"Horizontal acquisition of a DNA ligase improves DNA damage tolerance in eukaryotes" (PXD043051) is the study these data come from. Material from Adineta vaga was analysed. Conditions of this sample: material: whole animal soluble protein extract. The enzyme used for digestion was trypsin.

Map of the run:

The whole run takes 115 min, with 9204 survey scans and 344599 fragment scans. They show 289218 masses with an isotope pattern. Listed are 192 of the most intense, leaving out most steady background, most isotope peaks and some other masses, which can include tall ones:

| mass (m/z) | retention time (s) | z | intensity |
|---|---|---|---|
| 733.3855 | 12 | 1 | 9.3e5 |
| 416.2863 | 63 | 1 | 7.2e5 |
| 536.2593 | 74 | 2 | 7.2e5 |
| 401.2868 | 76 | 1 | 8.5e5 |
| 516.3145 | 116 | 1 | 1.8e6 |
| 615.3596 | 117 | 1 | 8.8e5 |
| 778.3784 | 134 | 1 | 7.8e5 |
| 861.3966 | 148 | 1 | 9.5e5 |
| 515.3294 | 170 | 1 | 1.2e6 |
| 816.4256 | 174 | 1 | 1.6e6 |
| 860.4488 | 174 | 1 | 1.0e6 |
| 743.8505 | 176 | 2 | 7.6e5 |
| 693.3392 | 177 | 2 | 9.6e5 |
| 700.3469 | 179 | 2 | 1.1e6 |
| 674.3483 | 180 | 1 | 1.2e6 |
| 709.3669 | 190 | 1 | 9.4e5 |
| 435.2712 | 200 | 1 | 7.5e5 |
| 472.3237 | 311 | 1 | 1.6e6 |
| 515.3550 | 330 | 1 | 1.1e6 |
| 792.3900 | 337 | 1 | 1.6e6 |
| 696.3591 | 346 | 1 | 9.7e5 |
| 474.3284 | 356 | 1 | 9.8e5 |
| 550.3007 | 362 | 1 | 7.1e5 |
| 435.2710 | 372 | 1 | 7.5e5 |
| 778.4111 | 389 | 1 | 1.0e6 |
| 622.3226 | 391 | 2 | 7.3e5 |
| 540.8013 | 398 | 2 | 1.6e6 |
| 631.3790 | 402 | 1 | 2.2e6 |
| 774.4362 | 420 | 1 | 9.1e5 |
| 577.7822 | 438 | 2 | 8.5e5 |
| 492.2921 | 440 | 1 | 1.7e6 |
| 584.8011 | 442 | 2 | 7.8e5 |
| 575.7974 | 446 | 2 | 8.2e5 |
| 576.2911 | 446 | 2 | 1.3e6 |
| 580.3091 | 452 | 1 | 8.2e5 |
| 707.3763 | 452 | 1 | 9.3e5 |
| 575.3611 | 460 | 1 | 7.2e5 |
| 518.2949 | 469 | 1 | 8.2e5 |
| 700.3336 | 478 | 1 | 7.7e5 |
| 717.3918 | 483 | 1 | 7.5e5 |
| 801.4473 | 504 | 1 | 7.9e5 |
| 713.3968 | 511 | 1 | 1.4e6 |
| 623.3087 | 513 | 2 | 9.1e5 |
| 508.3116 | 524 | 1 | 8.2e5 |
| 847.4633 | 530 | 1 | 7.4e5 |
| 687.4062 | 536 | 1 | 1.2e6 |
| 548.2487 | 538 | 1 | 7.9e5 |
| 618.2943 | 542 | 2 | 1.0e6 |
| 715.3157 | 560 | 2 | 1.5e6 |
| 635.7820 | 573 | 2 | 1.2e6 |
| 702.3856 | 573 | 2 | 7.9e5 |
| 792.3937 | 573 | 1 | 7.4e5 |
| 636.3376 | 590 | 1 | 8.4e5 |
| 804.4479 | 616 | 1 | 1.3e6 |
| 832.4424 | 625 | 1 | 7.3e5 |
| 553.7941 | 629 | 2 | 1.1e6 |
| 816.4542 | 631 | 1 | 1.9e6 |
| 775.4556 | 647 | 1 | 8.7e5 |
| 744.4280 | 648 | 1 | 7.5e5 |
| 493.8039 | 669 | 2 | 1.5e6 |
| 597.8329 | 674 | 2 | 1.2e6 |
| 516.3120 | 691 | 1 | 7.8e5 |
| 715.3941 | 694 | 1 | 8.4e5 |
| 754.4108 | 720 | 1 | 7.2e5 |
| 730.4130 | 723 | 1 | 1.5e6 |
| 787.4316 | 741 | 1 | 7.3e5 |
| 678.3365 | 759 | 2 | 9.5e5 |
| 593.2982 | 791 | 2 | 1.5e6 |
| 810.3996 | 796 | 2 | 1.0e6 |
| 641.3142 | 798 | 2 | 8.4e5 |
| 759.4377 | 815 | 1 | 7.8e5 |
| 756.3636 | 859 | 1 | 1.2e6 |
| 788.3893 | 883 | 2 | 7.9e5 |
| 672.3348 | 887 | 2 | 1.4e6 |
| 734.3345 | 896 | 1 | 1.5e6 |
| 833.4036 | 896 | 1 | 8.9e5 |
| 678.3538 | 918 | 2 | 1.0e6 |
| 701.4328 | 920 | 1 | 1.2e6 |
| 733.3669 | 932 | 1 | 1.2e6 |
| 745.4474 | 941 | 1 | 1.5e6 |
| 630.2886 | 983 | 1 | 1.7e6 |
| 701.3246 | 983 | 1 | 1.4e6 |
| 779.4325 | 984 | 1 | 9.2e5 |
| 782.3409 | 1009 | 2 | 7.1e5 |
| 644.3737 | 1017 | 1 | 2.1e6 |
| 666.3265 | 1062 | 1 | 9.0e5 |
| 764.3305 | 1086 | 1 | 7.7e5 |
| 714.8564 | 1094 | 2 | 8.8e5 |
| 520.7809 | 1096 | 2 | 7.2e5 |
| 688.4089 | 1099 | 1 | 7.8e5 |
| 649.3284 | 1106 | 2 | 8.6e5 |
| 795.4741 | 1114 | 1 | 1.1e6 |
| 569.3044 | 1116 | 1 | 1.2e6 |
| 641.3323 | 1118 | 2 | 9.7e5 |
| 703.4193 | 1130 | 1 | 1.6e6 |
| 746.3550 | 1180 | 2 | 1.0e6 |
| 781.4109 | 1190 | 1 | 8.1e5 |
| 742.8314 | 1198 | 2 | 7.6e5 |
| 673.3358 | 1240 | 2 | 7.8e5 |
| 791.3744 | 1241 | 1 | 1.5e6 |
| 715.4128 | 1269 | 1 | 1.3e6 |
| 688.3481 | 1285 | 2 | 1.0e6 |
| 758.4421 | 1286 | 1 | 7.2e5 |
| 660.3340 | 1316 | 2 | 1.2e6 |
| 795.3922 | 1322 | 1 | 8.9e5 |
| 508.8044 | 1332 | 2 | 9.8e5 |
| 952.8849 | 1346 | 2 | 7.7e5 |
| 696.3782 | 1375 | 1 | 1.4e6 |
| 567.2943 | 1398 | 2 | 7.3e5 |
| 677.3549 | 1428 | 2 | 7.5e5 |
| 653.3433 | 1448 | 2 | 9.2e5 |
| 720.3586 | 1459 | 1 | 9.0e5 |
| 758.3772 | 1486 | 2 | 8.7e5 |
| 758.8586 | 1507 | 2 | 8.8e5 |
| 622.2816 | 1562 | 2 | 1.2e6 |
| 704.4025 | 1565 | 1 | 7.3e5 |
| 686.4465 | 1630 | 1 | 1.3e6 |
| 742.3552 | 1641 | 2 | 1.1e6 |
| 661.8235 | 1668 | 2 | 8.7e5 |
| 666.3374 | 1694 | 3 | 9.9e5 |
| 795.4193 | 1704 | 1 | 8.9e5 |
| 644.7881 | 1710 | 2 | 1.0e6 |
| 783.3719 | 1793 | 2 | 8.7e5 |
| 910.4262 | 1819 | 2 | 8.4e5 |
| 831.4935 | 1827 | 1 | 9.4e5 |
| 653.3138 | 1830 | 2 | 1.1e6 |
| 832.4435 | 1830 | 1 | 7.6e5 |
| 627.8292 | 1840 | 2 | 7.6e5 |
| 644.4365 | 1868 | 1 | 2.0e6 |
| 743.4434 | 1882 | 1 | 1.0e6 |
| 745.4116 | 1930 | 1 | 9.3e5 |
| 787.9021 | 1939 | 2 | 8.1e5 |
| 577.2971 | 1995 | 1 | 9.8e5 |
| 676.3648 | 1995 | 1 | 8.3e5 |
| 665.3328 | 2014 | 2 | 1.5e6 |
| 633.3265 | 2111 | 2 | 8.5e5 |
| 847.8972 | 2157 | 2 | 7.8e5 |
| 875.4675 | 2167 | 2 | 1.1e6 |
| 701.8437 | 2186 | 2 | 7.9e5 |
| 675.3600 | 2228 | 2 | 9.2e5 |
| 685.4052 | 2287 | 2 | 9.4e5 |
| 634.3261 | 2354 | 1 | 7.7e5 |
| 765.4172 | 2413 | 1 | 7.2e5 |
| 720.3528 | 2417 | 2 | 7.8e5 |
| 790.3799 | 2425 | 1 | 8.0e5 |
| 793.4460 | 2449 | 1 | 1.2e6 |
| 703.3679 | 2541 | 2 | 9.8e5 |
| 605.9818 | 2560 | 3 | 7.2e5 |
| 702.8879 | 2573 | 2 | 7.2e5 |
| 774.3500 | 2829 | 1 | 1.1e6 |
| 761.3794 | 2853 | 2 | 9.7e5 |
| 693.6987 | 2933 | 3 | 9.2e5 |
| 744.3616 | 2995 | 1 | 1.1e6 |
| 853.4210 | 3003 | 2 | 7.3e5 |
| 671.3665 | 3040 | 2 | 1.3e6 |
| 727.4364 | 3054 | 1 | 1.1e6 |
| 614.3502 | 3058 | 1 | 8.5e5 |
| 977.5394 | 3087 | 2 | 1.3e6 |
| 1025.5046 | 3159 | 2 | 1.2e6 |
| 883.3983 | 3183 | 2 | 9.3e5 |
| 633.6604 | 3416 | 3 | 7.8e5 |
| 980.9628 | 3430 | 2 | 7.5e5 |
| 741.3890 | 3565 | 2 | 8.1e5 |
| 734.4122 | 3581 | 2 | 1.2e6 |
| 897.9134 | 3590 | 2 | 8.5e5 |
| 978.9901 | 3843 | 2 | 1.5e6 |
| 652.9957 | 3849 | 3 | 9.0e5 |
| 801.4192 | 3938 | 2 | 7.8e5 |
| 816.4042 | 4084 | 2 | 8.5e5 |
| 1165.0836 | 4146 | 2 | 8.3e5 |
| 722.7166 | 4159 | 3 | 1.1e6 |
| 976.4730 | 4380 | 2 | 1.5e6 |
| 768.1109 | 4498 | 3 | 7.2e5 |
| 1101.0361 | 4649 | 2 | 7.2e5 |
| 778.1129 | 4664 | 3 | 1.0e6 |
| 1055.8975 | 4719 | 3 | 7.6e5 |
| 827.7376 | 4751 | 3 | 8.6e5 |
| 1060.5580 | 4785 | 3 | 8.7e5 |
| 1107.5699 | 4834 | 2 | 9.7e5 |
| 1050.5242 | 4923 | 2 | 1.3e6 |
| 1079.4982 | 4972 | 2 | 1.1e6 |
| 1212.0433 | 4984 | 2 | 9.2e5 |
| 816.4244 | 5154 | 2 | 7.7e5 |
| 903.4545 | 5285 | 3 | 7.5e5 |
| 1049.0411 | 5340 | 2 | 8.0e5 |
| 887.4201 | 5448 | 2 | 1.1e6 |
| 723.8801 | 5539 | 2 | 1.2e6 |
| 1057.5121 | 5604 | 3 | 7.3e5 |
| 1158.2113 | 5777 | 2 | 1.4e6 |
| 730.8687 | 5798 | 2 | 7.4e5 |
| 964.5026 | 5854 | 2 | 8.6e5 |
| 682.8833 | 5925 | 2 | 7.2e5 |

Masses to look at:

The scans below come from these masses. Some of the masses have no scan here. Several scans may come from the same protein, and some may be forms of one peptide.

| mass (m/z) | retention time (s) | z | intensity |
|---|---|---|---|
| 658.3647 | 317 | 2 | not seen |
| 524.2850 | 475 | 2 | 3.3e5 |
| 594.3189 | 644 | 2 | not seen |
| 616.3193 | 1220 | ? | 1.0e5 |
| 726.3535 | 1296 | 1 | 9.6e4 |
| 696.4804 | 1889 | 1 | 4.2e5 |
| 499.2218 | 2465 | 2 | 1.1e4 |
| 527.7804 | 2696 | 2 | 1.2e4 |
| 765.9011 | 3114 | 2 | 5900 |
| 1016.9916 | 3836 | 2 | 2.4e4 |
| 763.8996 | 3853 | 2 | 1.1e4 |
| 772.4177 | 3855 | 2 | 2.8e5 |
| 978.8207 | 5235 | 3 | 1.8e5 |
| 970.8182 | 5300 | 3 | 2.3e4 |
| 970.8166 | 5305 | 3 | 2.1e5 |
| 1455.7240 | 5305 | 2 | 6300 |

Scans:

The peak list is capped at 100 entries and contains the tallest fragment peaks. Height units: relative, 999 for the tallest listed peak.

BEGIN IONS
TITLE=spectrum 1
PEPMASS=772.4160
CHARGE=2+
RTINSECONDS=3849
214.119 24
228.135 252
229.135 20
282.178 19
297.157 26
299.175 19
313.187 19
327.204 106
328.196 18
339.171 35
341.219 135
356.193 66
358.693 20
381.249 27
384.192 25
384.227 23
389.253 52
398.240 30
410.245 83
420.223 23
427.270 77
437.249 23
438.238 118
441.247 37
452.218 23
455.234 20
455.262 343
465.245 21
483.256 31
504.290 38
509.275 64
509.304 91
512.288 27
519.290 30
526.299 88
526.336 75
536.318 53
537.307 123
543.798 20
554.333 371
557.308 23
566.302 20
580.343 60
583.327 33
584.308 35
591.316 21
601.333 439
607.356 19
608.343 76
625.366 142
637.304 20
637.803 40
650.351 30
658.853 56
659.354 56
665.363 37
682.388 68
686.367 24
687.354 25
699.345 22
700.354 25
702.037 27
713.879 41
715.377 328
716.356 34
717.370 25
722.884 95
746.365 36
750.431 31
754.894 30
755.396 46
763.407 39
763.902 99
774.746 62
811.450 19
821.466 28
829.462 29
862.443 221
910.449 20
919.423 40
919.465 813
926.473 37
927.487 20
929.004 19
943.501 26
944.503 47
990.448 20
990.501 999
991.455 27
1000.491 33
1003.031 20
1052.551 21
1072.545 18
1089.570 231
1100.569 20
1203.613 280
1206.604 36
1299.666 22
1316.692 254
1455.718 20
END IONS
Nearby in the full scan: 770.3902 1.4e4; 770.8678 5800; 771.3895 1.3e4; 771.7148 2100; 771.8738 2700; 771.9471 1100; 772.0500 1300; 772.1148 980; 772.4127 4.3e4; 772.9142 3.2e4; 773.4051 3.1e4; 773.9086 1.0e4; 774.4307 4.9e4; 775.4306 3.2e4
Proposed sequence: VQLNVAGFNPDTIR, 0.99
Protein: SHSP domain-containing protein (EDS130_LOCUS586, A0A813MPU6, Adineta ricciae)
Marked peaks:
y9	990.501
y8	919.465
y5	601.333
b5	554.333
b4	455.262
y6	715.377
y11	1203.613
y12	1316.692
b2	228.135
y10	1089.570
y7	862.443
b6	625.366
b3	341.219
b5-NH3	537.307
b4-NH3	438.238
int LNV	327.204
precursor-NH3^2+	763.902
y13^2+	722.884
a4	427.270
b6-NH3	608.343
a5	526.336
b7	682.388
int QLN	356.193
y12^2+ 13C	659.354
y12^2+	658.853
b5-H2O	536.318
y3	389.253
y13-H2O^2+	713.879
precursor-H2O^2+	763.407
b7-NH3	665.363
b9-NH3	926.473
y5-NH3	584.308
int LNVA	398.240
b8	829.462
b9	943.501
int NV	214.119
b4-H2O	437.249
y12-NH3	1299.666
b8-H2O	811.450
b6-H2O	607.356
y10-NH3	1072.545

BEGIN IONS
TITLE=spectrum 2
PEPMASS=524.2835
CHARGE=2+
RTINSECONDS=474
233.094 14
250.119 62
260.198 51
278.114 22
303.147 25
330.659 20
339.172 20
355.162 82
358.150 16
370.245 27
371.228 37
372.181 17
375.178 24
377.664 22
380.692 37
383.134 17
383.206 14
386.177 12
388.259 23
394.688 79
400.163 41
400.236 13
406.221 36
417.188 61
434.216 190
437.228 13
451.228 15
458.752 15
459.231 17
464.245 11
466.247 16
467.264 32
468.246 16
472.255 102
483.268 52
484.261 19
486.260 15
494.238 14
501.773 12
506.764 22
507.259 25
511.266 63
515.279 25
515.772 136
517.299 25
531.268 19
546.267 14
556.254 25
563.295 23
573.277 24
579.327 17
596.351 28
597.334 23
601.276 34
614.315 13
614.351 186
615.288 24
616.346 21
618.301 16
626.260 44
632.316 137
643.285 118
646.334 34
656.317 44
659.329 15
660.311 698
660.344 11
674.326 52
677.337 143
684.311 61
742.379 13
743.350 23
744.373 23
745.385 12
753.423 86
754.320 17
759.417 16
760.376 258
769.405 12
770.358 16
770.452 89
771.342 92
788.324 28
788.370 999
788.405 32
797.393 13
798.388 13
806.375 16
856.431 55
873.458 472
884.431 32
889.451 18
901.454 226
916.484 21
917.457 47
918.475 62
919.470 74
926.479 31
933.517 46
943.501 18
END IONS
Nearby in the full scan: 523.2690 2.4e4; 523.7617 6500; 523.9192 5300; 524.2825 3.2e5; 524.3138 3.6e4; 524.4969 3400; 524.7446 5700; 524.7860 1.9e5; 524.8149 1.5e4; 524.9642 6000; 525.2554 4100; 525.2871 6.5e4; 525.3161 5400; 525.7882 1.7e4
Proposed sequence: NYRPEQIK, 0.99
Protein: SHSP domain-containing protein (EDS130_LOCUS586, A0A813MPU6, Adineta ricciae)
Marked peaks:
b6	788.370
b5	660.311
a7	873.458
a6	760.376
b7	901.454
b3	434.216
y5	614.351
a5	632.316
precursor-NH3^2+	515.772
b5-NH3	643.285
b6-NH3	771.342
y6	770.452
y6-NH3	753.423
int PEQ	355.162
b6^2+	394.688
int RPEQ	511.266
a2	250.119
b3-NH3	417.188
y2	260.198
y7	933.517
y3-NH3	371.228
a3	406.221
y7^2+	467.264
b7-NH3	884.431
y3-H2O	370.245
y4	517.299
precursor-H2O^2+	515.279
y3	388.259
b2	278.114
y7-NH3	916.484
b5^2+	330.659
b4	531.268
b6-H2O	770.358
int PEQI	468.246
b7^2+	451.228
y7-NH3^2+	458.752
int RPE	383.206
int YRPE	546.267
b6-NH3^2+	386.177

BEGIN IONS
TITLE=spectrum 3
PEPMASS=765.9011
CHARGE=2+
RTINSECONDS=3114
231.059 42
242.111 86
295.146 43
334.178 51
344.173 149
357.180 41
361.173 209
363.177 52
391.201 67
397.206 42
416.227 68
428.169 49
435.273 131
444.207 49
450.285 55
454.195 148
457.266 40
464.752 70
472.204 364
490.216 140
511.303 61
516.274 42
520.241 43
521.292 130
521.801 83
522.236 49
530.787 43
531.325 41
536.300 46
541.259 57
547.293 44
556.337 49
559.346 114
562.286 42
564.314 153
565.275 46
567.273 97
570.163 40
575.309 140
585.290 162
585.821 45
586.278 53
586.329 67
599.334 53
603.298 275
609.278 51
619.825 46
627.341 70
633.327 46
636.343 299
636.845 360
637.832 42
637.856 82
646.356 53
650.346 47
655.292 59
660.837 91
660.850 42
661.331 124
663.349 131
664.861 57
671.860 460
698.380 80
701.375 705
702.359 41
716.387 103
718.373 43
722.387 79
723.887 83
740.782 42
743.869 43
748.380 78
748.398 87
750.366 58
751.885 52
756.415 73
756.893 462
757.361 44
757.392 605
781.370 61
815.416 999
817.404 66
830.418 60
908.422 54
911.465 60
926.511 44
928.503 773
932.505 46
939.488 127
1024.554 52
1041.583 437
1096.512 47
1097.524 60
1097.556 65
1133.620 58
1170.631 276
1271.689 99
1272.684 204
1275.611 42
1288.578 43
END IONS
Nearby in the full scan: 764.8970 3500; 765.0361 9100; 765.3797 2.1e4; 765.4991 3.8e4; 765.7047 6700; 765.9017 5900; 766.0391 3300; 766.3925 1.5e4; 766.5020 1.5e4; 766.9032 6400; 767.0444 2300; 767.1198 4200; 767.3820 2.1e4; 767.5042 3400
Proposed sequence: STATELLNHEFIR, 0.99
Protein: Serine/threonine-protein kinase cst-1 (BJG266_LOCUS6417, A0A814HYE4, Adineta steineri)
Marked peaks:
y6	815.416
y7	928.503
y5	701.375
precursor-NH3^2+	757.392
precursor-H2O^2+	756.893
y11^2+	671.860
y8	1041.583
b5-H2O	472.204
y10^2+ 13C	636.845
y10^2+	636.343
y9	1170.631
b6	603.298
b4	361.173
b6-H2O	585.290
y4	564.314
b5	490.216
a6	575.309
y11-NH3^2+	663.349
y3	435.273
y8^2+	521.292
b7	716.387
y10	1271.689
b3-H2O	242.111
b7-H2O	698.380
y12^2+	722.387
y7^2+	464.752
y10-H2O^2+	627.341
b8	830.418
b10 13C	1097.524
y7-NH3	911.465
y8-NH3	1024.554
b10	1096.512
y9^2+	585.821
y4-NH3	547.293
int TELL	457.266

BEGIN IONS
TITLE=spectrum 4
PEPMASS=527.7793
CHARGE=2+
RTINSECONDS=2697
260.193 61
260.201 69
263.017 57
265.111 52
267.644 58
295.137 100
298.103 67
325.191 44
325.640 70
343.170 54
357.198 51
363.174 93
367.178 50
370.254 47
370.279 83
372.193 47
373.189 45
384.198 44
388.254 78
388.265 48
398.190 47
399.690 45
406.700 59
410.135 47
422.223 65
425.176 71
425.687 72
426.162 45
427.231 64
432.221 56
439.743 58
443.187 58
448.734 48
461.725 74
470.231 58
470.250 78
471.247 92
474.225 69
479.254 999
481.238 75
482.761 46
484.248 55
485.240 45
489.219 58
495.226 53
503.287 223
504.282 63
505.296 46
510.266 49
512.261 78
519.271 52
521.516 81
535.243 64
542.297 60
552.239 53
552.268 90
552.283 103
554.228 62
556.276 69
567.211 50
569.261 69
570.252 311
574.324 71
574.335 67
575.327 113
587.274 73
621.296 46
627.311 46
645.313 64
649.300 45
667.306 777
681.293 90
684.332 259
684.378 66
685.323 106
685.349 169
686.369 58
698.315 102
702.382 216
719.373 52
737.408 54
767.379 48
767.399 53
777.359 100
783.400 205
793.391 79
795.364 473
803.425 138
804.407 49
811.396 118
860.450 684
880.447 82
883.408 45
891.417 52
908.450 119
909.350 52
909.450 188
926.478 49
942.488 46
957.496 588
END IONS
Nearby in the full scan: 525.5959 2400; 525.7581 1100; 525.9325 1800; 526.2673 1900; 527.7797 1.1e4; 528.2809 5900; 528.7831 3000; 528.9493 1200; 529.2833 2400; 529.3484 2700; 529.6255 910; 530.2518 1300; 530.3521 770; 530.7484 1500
Proposed sequence: PPGTQANELK, 0.99
Protein: SHSP domain-containing protein (EDS130_LOCUS586, A0A813MPU6, Adineta ricciae)
Marked peaks:
y9^2+	479.254
y8	860.450
y9	957.496
b8	795.364
y4	503.287
y6	702.382
y6-NH3	685.349
y7	803.425
b9	908.450
b6	552.283
b8-H2O	777.359
y9-H2O^2+	470.250
b5	481.238
y5	574.324
y6-H2O	684.378
b6-NH3	535.243
y2	260.193
int QANE	443.187
precursor-NH3^2+	519.271
b9-NH3	891.417
b7-NH3	649.300

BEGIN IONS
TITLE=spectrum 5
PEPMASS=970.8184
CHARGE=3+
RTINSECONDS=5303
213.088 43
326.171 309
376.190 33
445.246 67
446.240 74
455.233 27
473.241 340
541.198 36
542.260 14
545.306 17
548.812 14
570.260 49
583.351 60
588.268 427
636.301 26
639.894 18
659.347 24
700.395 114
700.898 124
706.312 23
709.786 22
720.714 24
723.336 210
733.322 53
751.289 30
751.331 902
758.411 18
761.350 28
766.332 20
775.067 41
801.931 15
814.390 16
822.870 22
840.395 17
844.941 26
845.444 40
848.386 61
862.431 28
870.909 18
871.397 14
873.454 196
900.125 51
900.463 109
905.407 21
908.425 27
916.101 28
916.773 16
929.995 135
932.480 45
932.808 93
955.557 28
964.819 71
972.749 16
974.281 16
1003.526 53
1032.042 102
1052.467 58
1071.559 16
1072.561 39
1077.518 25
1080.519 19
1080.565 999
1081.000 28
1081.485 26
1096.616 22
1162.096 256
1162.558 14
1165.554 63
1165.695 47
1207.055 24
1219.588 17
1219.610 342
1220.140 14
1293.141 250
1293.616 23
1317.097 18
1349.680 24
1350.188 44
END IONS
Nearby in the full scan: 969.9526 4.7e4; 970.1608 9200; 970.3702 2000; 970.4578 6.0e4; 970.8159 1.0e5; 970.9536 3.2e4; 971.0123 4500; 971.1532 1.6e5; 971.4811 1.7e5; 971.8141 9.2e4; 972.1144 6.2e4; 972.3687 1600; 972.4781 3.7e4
Proposed sequence: DPLFDYPGFIASADFRPTIIDIGGGQK, 0.90
Protein: a variant or close relative of SHSP domain-containing protein (EDS130_LOCUS586, A0A813MPU6, Adineta ricciae)
Marked peaks:
y21^2+	1080.565
b6	751.331
b5	588.268
y23^2+	1219.610
b4	473.241
b3	326.171
y22^2+	1162.096
y24^2+	1293.141
a6	723.336
y17^2+	873.454
y18^2+	929.995
y25^3+ 13C	900.463
y20^2+	1032.042
y26^3+ 13C	932.808
y5	446.240
precursor-H2O^3+	964.819
a4	445.246
b10	1165.554
b7	848.386
b9	1052.467
b6-H2O	733.322
y19^2+	1003.526
y25^3+	900.125
b5-H2O	570.260
y26^3+	932.480
y25^2+ 13C	1350.188
b2	213.088
y24^3+	862.431
b4-H2O	455.233
int PLFDY	636.301
y25^2+	1349.680
b8	905.407
y21-H2O^2+	1071.559

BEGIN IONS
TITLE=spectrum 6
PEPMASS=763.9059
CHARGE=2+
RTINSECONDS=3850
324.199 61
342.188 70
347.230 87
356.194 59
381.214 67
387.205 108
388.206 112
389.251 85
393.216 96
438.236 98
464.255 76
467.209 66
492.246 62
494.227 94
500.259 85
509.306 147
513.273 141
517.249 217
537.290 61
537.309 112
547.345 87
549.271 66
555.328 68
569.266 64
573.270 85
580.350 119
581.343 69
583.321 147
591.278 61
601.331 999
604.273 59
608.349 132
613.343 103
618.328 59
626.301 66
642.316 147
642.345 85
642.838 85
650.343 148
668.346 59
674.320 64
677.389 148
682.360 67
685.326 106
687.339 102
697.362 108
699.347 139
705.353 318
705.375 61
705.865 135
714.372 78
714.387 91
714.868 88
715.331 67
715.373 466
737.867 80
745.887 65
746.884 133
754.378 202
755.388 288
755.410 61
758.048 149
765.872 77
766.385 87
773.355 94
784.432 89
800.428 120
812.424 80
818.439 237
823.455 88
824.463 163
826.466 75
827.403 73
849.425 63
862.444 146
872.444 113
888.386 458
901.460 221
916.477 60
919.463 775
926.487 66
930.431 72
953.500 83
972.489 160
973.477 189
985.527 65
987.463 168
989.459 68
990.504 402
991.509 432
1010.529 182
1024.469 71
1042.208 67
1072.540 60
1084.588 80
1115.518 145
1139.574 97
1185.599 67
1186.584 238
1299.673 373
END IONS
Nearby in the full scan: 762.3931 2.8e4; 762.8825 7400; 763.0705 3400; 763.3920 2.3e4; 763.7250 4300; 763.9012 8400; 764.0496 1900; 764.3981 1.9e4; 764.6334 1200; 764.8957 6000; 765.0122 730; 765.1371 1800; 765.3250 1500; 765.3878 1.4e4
Against scan 1, this peptide measures about 17.02 Da lighter. The peaks in common include that scan's y3, y5, y6, y7, y8 and y9. Moved by the same mass: that scan's b4 to 438.236, b5 to 537.309, b6 to 608.349, b8 to 812.424, b9 to 926.487.
Proposed sequence: VQLN(-17.03)VAGFNPDTIR, 0.70; else anything else, 0.30
Protein: SHSP domain-containing protein (EDS130_LOCUS586, A0A813MPU6, Adineta ricciae), if the peptide is right
Marked peaks:
y5	601.331
y8	919.463
y6	715.373
y9 13C	991.509
y9	990.504
y12	1299.673
y13-H2O^2+	705.353
precursor-NH3^2+	755.388
y11	1186.584
y8-H2O	901.460
y9-NH3	973.477
y9-H2O	972.489
y12^2+	650.343
a5	509.306
y5-H2O	583.321
y7	862.444
y13-NH3^2+	705.865
b6	608.349
a6	580.350
b5	537.309
y6-H2O	697.362
b4	438.236
a8	784.432
y13^2+ 13C	714.868
y3	389.251
b8	812.424
y13^2+	714.372
int LN(-17.03)VA	381.214
b9	926.487
y10-NH3	1072.540

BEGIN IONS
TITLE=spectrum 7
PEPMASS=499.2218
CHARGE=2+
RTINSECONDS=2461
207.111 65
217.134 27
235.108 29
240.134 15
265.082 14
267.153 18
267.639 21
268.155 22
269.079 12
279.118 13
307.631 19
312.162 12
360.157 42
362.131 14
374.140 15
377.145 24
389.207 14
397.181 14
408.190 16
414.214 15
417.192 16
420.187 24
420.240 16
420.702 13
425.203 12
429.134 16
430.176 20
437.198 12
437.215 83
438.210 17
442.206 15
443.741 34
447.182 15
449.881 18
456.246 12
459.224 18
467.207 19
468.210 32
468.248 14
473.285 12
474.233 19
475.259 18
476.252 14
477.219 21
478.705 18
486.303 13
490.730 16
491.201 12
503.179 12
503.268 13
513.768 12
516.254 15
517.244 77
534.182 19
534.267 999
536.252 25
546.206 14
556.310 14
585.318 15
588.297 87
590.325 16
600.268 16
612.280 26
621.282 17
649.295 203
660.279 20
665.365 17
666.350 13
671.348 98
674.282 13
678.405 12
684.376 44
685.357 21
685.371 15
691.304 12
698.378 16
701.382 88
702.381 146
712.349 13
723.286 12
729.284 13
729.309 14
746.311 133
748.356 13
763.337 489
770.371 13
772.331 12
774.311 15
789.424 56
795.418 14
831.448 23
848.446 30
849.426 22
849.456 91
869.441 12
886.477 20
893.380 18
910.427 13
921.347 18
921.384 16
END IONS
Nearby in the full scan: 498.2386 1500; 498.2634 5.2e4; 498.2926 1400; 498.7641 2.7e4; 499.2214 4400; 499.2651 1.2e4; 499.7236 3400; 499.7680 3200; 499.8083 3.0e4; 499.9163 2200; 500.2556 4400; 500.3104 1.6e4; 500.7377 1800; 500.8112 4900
Proposed sequence: SFNDPFDR, 0.80; else anything else, 0.20
Protein: SHSP domain-containing protein (EDS130_LOCUS586, A0A813MPU6, Adineta ricciae), if the peptide is right
Marked peaks:
y4	534.267
y6	763.337
y5	649.295
y6-NH3	746.311
y3	437.215
y4-NH3	517.244
a2	207.111
int DPF	360.157
b2	235.108
int FND	377.145
y3-NH3	420.187
y4^2+	267.639
y7-NH3	893.380
y4-H2O	516.254

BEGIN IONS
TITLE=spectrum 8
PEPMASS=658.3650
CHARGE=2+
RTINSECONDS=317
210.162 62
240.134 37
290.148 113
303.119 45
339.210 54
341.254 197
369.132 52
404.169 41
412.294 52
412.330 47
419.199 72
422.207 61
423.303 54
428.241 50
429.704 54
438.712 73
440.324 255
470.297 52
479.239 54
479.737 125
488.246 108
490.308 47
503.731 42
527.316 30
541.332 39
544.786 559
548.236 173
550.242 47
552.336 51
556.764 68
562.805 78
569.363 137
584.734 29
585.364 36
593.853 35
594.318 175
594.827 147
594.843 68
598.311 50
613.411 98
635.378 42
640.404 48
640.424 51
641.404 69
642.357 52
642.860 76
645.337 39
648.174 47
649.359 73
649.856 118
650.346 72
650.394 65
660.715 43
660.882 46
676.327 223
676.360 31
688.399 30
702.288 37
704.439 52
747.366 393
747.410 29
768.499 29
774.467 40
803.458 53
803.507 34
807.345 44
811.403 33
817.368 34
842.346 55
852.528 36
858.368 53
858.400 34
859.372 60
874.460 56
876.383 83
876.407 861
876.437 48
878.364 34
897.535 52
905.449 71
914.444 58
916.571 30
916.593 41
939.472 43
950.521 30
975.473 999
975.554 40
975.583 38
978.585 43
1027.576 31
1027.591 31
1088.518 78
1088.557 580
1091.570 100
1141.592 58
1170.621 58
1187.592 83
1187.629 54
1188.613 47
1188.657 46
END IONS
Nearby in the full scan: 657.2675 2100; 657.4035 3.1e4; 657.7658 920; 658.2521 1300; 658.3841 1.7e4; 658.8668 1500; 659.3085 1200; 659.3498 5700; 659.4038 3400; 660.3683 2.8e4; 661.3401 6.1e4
Proposed sequence: KVIVEAKEEDR, 0.99
Protein: SHSP domain-containing protein (EDS130_LOCUS586, A0A813MPU6, Adineta ricciae)
Marked peaks:
y8	975.473
y7	876.407
y9	1088.557
y9^2+	544.786
y6	747.366
b4	440.324
y5	676.327
b3	341.254
y10^2+	594.318
y4	548.236
b5	569.363
precursor-NH3^2+	649.856
y2	290.148
y8^2+	488.246
b10-NH3^2+	562.805
y7^2+	438.712
precursor-H2O^2+	649.359
b2-H2O	210.162
y7-NH3	859.372
b10	1141.592
y10-NH3	1170.621
y8-H2O^2+	479.239
y10	1187.629
b4-NH3	423.303
y7-H2O^2+	429.704
b8	897.535
b5-NH3	552.336
b6	640.404
a4	412.330
y7-H2O	858.400
b7	768.499

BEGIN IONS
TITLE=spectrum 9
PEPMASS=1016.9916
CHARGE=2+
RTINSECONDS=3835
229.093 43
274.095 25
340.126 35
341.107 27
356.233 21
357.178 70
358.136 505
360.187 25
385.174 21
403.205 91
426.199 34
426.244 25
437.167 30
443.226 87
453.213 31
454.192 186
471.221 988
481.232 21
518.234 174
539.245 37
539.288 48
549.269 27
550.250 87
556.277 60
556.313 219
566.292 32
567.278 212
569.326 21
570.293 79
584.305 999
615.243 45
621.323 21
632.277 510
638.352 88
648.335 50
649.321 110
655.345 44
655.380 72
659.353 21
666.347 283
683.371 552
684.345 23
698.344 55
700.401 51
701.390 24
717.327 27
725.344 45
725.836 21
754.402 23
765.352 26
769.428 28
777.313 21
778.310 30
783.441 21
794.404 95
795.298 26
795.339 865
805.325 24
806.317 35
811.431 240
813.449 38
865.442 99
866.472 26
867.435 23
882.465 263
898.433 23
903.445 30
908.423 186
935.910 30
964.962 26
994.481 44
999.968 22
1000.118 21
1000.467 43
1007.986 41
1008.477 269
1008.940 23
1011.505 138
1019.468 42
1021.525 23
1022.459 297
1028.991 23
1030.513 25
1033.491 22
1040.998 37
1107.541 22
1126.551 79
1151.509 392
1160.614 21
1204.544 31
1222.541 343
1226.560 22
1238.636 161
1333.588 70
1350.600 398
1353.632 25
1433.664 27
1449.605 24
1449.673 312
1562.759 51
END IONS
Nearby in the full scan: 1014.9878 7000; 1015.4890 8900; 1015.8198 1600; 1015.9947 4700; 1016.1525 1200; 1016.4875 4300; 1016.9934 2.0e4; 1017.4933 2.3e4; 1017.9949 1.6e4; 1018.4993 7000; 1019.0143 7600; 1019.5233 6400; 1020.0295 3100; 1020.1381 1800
Proposed sequence: NNELLVQAENIYNDNNR, 0.99
Protein: SHSP domain-containing protein (EDS130_LOCUS586, A0A813MPU6, Adineta ricciae)
Marked peaks:
b5	584.305
b4	471.221
y6	795.339
b6	683.371
y5	632.277
b3	358.136
y11	1350.600
y9	1151.509
y10	1222.541
y12	1449.673
y8	1022.459
b6-NH3	666.347
precursor-NH3^2+	1008.477
b8	882.465
b7	811.431
a5	556.313
b5-NH3	567.278
b4-NH3	454.192
y7	908.423
y4	518.234
b11	1238.636
b9	1011.505
b8-NH3	865.442
b7-NH3	794.404
y3	403.205
a4	443.226
a6	655.380
y11-NH3	1333.588
int NEL	357.178
y13	1562.759
y12^2+	725.344
y5-NH3	615.243
b9-NH3	994.481
b2	229.093
precursor-H2O^2+	1007.986
b3-H2O	340.126
b5-H2O	566.292
b4-H2O	453.213
y10-H2O	1204.544
y6-NH3	778.310
b3-NH3	341.107
b10-H2O	1107.541
a7	783.441

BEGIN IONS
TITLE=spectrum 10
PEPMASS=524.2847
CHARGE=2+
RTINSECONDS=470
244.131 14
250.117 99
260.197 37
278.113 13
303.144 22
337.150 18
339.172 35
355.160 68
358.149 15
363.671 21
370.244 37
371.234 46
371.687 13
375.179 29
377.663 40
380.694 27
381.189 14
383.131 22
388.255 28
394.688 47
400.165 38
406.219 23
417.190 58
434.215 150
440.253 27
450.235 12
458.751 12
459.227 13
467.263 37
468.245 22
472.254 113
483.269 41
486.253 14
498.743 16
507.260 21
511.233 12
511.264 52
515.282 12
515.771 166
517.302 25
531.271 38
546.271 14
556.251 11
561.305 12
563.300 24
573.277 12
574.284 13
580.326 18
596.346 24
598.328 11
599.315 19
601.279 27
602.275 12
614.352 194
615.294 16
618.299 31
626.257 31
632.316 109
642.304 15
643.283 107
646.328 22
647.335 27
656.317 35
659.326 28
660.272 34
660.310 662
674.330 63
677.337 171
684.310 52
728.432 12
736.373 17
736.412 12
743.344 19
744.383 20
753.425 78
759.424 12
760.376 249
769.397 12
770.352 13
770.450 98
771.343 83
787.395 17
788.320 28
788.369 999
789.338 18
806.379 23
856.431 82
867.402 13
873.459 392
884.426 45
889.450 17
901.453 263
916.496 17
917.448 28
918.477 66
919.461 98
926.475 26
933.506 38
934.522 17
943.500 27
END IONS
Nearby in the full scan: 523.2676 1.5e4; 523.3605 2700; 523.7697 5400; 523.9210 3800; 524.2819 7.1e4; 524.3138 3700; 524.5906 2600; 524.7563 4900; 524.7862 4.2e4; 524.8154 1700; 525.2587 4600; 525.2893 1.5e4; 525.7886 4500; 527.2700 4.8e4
Same precursor as scan 2 and at about the same time. Recurring here: that scan's b6^2+, b7, y2, y3, y4, y5, y6 and y7^2+.
Proposed sequence: NYRPEQIK, 0.99
Protein: SHSP domain-containing protein (EDS130_LOCUS586, A0A813MPU6, Adineta ricciae)
Marked peaks:
b6	788.369
b5	660.310
a7	873.459
b7	901.453
a6	760.376
y5	614.352
precursor-NH3^2+	515.771
b3	434.215
a5	632.316
b5-NH3	643.283
a2	250.117
y6	770.450
b6-NH3	771.343
y6-NH3	753.425
int PEQ	355.160
b3-NH3	417.190
int RPEQ	511.264
b6^2+	394.688
b7-NH3	884.426
b4	531.271
y2	260.197
y3-H2O	370.244
y7^2+	467.263
y3	388.255
y4	517.302
y5-H2O	596.346
a3	406.219
int PEQI	468.245
int PEQ-H2O	337.150
y7-NH3	916.496
b5-H2O	642.304
int YRPE	546.271
b2	278.113
b6-H2O	770.352
y7-NH3^2+	458.751
precursor-H2O^2+	515.282

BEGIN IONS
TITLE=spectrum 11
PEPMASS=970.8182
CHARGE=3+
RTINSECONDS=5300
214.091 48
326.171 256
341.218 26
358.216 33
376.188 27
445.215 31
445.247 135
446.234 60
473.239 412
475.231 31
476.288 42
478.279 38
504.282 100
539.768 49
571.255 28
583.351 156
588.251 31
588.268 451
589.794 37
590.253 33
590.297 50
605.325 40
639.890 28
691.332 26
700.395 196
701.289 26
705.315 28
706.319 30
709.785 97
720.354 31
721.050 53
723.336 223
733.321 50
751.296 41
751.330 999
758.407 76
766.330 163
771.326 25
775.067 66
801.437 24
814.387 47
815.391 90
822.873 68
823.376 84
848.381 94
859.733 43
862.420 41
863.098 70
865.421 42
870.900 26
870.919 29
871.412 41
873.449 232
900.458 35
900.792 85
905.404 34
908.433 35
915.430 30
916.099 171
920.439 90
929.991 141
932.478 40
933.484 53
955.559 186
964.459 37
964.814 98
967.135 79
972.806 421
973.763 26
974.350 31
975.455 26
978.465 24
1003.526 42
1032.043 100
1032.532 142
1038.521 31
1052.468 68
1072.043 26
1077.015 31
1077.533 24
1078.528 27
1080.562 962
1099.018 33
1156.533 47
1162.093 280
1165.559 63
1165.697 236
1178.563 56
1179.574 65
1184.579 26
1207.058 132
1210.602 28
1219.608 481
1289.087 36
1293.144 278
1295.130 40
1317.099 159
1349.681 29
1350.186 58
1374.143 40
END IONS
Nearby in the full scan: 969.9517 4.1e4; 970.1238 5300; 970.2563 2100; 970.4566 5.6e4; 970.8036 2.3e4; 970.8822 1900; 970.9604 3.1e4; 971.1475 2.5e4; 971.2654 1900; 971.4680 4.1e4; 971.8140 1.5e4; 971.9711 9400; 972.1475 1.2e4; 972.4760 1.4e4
The same precursor as scan 5 and at about the same time. Recurring here: that scan's y19^2+, y20^2+, y21^2+, y22^2+, y23^2+, y24^2+, y25^2+ and y26^3+.
Proposed sequence: DPLFDYPGFIASADFRPTIIDIGGGQK, 0.90
Protein: a variant or close relative of SHSP domain-containing protein (EDS130_LOCUS586, A0A813MPU6, Adineta ricciae)
Marked peaks:
b6	751.330
y21^2+	1080.562
y23^2+	1219.608
b5	588.268
b4	473.239
y22^2+	1162.093
y24^2+	1293.144
b3	326.171
y17^2+	873.449
a6	723.336
y18^2+	929.991
y20^2+	1032.043
precursor-H2O^3+	964.814
b7	848.381
b9	1052.468
b10	1165.559
y5	446.234
y25^2+ 13C	1350.186
b6-H2O	733.321
y19^2+	1003.526
y26^3+	932.478
b26-NH3^2+	1374.143
b8	905.404
y25^2+	1349.681
y23-H2O^2+	1210.602
y21-NH3^2+	1072.043

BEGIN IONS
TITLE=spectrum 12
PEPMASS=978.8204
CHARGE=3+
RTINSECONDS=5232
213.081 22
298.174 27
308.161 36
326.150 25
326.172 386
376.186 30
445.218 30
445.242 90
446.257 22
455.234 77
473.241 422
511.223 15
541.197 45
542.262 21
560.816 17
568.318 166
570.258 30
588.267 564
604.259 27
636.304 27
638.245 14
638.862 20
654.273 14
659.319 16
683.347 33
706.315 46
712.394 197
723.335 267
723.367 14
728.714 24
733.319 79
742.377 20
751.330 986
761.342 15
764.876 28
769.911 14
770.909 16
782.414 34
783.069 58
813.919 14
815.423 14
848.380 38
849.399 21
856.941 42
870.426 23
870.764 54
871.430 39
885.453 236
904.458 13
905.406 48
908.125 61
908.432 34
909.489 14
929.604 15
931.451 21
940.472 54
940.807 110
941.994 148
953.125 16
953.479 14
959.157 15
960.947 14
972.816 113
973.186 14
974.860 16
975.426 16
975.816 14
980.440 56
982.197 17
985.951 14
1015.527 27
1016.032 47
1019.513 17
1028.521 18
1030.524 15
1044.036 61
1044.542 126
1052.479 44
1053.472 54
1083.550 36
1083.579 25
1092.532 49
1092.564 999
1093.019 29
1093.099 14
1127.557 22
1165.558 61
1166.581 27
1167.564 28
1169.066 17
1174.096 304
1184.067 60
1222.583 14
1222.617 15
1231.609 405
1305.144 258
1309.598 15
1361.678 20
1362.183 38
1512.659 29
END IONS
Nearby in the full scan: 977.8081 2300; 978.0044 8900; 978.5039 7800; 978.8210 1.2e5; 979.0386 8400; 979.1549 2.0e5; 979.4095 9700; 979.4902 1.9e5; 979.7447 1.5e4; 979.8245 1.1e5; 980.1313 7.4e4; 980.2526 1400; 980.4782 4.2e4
Proposed sequence: DPLFDYPGFIASADFRPTIIDIGGGQK with an aluminium ion in place of three protons (+23.958 Da); the site is not settled, 0.40; else anything else, 0.60
Protein: a variant or close relative of SHSP domain-containing protein (EDS130_LOCUS586, A0A813MPU6, Adineta ricciae), if the peptide is right
Marked peaks:
y21^2+	1092.564
b6	751.330
b5	588.267
b4	473.241
y23^2+	1231.609
b3	326.172
y22^2+	1174.096
a6	723.335
y24^2+	1305.144
y17^2+	885.453
y18^2+	941.994
y20^2+ 13C	1044.542
precursor-H2O^3+	972.816
y26^3+ 13C	940.807
b6-H2O	733.319
b4-H2O	455.234
y20^2+	1044.036
y25^3+	908.125
b10	1165.558
y24^3+ 13C	870.764
y26^3+	940.472
b8	905.406
y19^2+ 13C	1016.032
b9	1052.479
b7	848.380
y25^2+ 13C	1362.183
b3-H2O	308.161
y21-H2O^2+	1083.550
int LFD	376.186
b5-H2O	570.258
a3	298.174
int PLFDY	636.304
y19^2+	1015.527
y24^3+	870.426
y25^2+	1361.678
y23-H2O^2+	1222.583

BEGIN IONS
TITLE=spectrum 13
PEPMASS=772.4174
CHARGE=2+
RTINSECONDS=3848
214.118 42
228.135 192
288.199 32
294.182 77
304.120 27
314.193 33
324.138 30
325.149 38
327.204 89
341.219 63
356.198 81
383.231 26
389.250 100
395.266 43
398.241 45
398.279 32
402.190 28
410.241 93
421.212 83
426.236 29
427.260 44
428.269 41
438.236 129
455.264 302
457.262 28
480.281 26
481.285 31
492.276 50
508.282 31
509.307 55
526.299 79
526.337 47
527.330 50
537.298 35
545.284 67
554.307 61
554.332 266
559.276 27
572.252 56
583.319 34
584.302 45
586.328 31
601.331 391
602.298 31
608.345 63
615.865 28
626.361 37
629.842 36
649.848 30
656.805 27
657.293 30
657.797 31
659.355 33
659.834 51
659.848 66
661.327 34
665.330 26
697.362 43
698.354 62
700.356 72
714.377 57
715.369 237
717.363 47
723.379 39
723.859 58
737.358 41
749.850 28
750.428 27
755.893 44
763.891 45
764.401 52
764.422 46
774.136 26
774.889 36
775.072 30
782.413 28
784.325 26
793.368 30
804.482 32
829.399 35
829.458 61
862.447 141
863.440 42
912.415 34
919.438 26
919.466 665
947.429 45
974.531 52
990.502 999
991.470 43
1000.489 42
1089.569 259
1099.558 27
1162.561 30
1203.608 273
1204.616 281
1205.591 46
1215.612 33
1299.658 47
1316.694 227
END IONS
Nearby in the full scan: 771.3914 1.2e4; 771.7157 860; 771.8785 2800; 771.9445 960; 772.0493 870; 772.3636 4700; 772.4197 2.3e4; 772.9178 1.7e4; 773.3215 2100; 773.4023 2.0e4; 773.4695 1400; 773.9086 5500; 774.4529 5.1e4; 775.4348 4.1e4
The same precursor as scan 1 and at about the same time. Shared peaks include scan 1's y5, y6, y7, y8, y9, y10, y11 and y12.
Proposed sequence: VQLNVAGFNPDTIR, 0.99
Protein: SHSP domain-containing protein (EDS130_LOCUS586, A0A813MPU6, Adineta ricciae)
Marked peaks:
y9	990.502
y8	919.466
y5	601.331
b4	455.264
y11 13C	1204.616
y11	1203.608
b5	554.332
y10	1089.569
y6	715.369
y12	1316.694
b2	228.135
y7	862.447
b4-NH3	438.236
y3	389.250
int LNV	327.204
y10^2+	545.284
b6-NH3	608.345
b3	341.219
y6-NH3	698.354
b8	829.458
y13-NH3^2+	714.377
y12-NH3	1299.658
a5	526.337
int LNVA	398.241
precursor-NH3^2+	763.891
y5-NH3	584.302
y6-H2O	697.362
int NV	214.118
b5-NH3	537.298
y5-H2O	583.319
y2	288.199
y11^2+	602.298
y12-H2O^2+	649.848
Probable co-eluting peptide: VEIDDKEYFIFK [z=2] - y2 294.182, b5 572.252, b6 700.356, b7 829.399, y7 974.531

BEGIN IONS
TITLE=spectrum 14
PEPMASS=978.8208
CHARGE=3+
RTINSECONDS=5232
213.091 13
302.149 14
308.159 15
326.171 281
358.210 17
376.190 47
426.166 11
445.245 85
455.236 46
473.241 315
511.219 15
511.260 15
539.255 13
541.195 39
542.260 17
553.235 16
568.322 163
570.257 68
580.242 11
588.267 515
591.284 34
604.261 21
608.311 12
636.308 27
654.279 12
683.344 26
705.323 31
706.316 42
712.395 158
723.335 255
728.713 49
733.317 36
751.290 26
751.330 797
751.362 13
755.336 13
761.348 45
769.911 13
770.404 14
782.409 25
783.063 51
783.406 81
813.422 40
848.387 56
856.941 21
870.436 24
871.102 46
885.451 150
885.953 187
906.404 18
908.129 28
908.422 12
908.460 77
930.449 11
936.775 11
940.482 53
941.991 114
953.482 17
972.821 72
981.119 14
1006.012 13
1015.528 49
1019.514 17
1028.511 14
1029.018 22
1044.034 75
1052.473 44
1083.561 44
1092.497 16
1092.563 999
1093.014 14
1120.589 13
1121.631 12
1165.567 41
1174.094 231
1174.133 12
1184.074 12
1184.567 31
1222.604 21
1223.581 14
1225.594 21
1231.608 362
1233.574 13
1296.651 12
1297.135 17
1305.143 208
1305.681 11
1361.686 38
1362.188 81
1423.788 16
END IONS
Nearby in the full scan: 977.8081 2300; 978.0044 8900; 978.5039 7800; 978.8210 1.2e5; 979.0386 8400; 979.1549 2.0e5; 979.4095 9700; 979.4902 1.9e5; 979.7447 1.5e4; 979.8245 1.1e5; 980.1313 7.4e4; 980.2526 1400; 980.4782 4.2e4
Proposed sequence: DPLFDYPGFIASADFRPTIIDIGGGQK and an aluminium ion in place of three protons (+23.958 Da), position not fixed by the fragments, 0.40; else anything else, 0.60
Protein: a variant or close relative of SHSP domain-containing protein (EDS130_LOCUS586, A0A813MPU6, Adineta ricciae), if the peptide is right
Marked peaks:
y21^2+	1092.563
b6	751.330
b5	588.267
y23^2+	1231.608
b4	473.241
b3	326.171
a6	723.335
y22^2+	1174.094
y24^2+	1305.143
y17^2+ 13C	885.953
y17^2+	885.451
y18^2+	941.991
a4	445.245
y25^2+ 13C	1362.188
y25^3+ 13C	908.460
y20^2+	1044.034
precursor-H2O^3+	972.821
b5-H2O	570.257
b7	848.387
y26^3+	940.482
y19^2+	1015.528
int LFD	376.190
b4-H2O	455.236
b9	1052.473
y21-H2O^2+	1083.561
b10	1165.567
y25^2+	1361.686
b6-H2O	733.317
y25^3+	908.129
int PLFDY	636.308
y24^3+	870.436
y23-H2O^2+	1222.604
b3-H2O	308.159
int PGF	302.149
b2	213.091
int LFDY	539.255
y24-NH3^2+	1296.651
int FDY	426.166

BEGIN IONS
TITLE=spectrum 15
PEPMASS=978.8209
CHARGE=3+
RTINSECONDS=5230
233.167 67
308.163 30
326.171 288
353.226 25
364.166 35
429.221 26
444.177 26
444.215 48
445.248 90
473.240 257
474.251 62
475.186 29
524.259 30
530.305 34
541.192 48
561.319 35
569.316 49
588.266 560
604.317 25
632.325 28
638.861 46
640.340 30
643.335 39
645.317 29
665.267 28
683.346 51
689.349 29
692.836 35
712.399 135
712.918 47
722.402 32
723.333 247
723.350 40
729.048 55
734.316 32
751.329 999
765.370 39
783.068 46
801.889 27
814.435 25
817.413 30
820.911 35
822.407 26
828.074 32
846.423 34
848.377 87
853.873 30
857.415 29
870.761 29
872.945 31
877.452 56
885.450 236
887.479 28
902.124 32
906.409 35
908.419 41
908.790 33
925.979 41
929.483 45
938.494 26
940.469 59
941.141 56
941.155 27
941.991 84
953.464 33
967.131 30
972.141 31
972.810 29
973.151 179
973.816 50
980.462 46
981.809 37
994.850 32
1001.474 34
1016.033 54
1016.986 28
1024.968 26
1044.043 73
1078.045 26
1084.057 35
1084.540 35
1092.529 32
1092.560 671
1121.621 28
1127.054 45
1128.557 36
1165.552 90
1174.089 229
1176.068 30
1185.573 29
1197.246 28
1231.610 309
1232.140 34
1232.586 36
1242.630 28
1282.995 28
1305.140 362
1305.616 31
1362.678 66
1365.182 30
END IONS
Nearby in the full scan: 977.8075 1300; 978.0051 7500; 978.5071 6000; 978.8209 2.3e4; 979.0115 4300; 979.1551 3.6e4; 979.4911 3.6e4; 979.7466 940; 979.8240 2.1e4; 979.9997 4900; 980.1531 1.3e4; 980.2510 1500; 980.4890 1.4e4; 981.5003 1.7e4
Proposed sequence: DPLFDYPGFIASADFRPTIIDIGGGQK, carrying an aluminium ion in place of three protons (+23.958 Da) at an undetermined site, 0.40; else anything else, 0.60
Protein: a variant or close relative of SHSP domain-containing protein (EDS130_LOCUS586, A0A813MPU6, Adineta ricciae), if the peptide is right
Marked peaks:
b6	751.329
y21^2+	1092.560
b5	588.266
y24^2+	1305.140
y23^2+	1231.610
b3	326.171
b4	473.240
a6	723.333
y17^2+	885.450
y22^2+	1174.089
precursor-NH3^3+	973.151
a4	445.248
b10	1165.552
b7	848.377
y18^2+	941.991
y20^2+	1044.043
y26^3+	940.469
y21-NH3^2+	1084.057
b12-H2O	1305.616
b3-H2O	308.163
precursor-H2O^3+	972.810

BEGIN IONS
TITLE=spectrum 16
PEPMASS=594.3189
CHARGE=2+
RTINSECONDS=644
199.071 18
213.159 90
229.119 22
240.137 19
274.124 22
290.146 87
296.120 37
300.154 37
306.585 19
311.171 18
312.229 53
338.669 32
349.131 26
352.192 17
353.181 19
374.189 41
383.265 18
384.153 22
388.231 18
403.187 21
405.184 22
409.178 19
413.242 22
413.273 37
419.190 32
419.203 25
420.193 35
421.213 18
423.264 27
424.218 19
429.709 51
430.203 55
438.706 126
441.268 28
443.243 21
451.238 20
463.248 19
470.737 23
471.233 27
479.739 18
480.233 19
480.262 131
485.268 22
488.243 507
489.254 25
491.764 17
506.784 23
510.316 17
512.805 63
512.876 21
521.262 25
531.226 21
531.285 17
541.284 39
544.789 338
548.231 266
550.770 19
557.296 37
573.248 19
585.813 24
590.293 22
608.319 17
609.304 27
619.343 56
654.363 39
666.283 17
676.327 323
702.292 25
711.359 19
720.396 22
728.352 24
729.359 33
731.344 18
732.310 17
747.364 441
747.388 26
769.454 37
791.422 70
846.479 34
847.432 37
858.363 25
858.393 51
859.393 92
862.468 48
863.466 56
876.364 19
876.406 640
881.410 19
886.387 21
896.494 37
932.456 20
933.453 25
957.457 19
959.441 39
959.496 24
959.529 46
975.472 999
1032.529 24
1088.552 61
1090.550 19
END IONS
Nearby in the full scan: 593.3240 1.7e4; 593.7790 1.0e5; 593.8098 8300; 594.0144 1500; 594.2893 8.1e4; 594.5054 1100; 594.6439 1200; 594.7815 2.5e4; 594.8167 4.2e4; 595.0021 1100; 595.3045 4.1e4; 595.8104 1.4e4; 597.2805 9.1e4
Compared with scan 8, this peptide measures about 128.09 Da lighter. Shared peaks include scan 8's y5, y6, y7, y7^2+, y8, y8^2+, y9 and y9^2+. Shifted by that mass: that scan's b3 to 213.159 (b2 here), b4 to 312.229 (b3 here), b5 to 441.268 (b4 here), b8 to 769.454 (b7 here).
Proposed sequence: VIVEAKEEDR, 0.99
Protein: SHSP domain-containing protein (EDS130_LOCUS586, A0A813MPU6, Adineta ricciae)
Marked peaks:
y8	975.472
y7	876.406
y8^2+	488.243
y6	747.364
y9^2+	544.789
y5	676.327
y4	548.231
y7^2+	438.706
y7-NH3	859.393
b2	213.159
y2	290.146
y9	1088.552
b3	312.229
y7-H2O^2+	429.709
y7-H2O	858.393
y6^2+	374.189
int VEA	300.154
a4	413.273
b7	769.454
y6-H2O	729.359
y5^2+	338.669
y3	419.190
b4	441.268
b4-H2O	423.264
precursor-NH3^2+	585.813
int VE	229.119
int IVEA	413.242
y8-H2O	957.457

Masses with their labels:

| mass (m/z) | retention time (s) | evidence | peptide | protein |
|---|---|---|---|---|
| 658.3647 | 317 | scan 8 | KVIVEAKEEDR | SHSP domain-containing protein (A0A813MPU6) |
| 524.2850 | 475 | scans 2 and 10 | NYRPEQIK | SHSP domain-containing protein (A0A813MPU6) |
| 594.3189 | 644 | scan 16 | VIVEAKEEDR | SHSP domain-containing protein (A0A813MPU6) |
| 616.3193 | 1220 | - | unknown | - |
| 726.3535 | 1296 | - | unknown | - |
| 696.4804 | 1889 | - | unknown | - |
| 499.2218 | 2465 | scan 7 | SFNDPFDR (uncertain) | SHSP domain-containing protein (A0A813MPU6), if the peptide is right |
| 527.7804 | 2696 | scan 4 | PPGTQANELK | SHSP domain-containing protein (A0A813MPU6) |
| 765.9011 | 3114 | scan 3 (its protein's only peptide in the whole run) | STATELLNHEFIR | Serine/threonine-protein kinase cst-1 (A0A814HYE4) (rests on one peptide) |
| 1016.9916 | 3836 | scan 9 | NNELLVQAENIYNDNNR | SHSP domain-containing protein (A0A813MPU6) |
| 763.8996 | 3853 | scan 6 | VQLN(-17.03)VAGFNPDTIR (uncertain) | SHSP domain-containing protein (A0A813MPU6), if the peptide is right |
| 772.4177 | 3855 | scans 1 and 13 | VQLNVAGFNPDTIR | SHSP domain-containing protein (A0A813MPU6) |
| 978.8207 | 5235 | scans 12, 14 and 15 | DPLFDYPGFIASADFRPTIIDIGGGQK with an aluminium ion in place of three protons (+23.958 Da) (unlocalised) (only a guess) | a variant or close relative of SHSP domain-containing protein (A0A813MPU6), if the peptide is right |
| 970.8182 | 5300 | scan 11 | DPLFDYPGFIASADFRPTIIDIGGGQK | a variant or close relative of SHSP domain-containing protein (A0A813MPU6) |
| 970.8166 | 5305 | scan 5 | DPLFDYPGFIASADFRPTIIDIGGGQK | a variant or close relative of SHSP domain-containing protein (A0A813MPU6) |
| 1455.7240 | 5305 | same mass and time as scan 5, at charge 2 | DPLFDYPGFIASADFRPTIIDIGGGQK | a variant or close relative of SHSP domain-containing protein (A0A813MPU6) |

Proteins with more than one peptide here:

- Scans 1, 2, 4, 5, 8, 9, 10, 11, 13 and 16: 7 peptides of SHSP domain-containing protein (EDS130_LOCUS586, A0A813MPU6, Adineta ricciae) or of its close relatives. Scans 6, 7, 12, 14 and 15 may belong here too.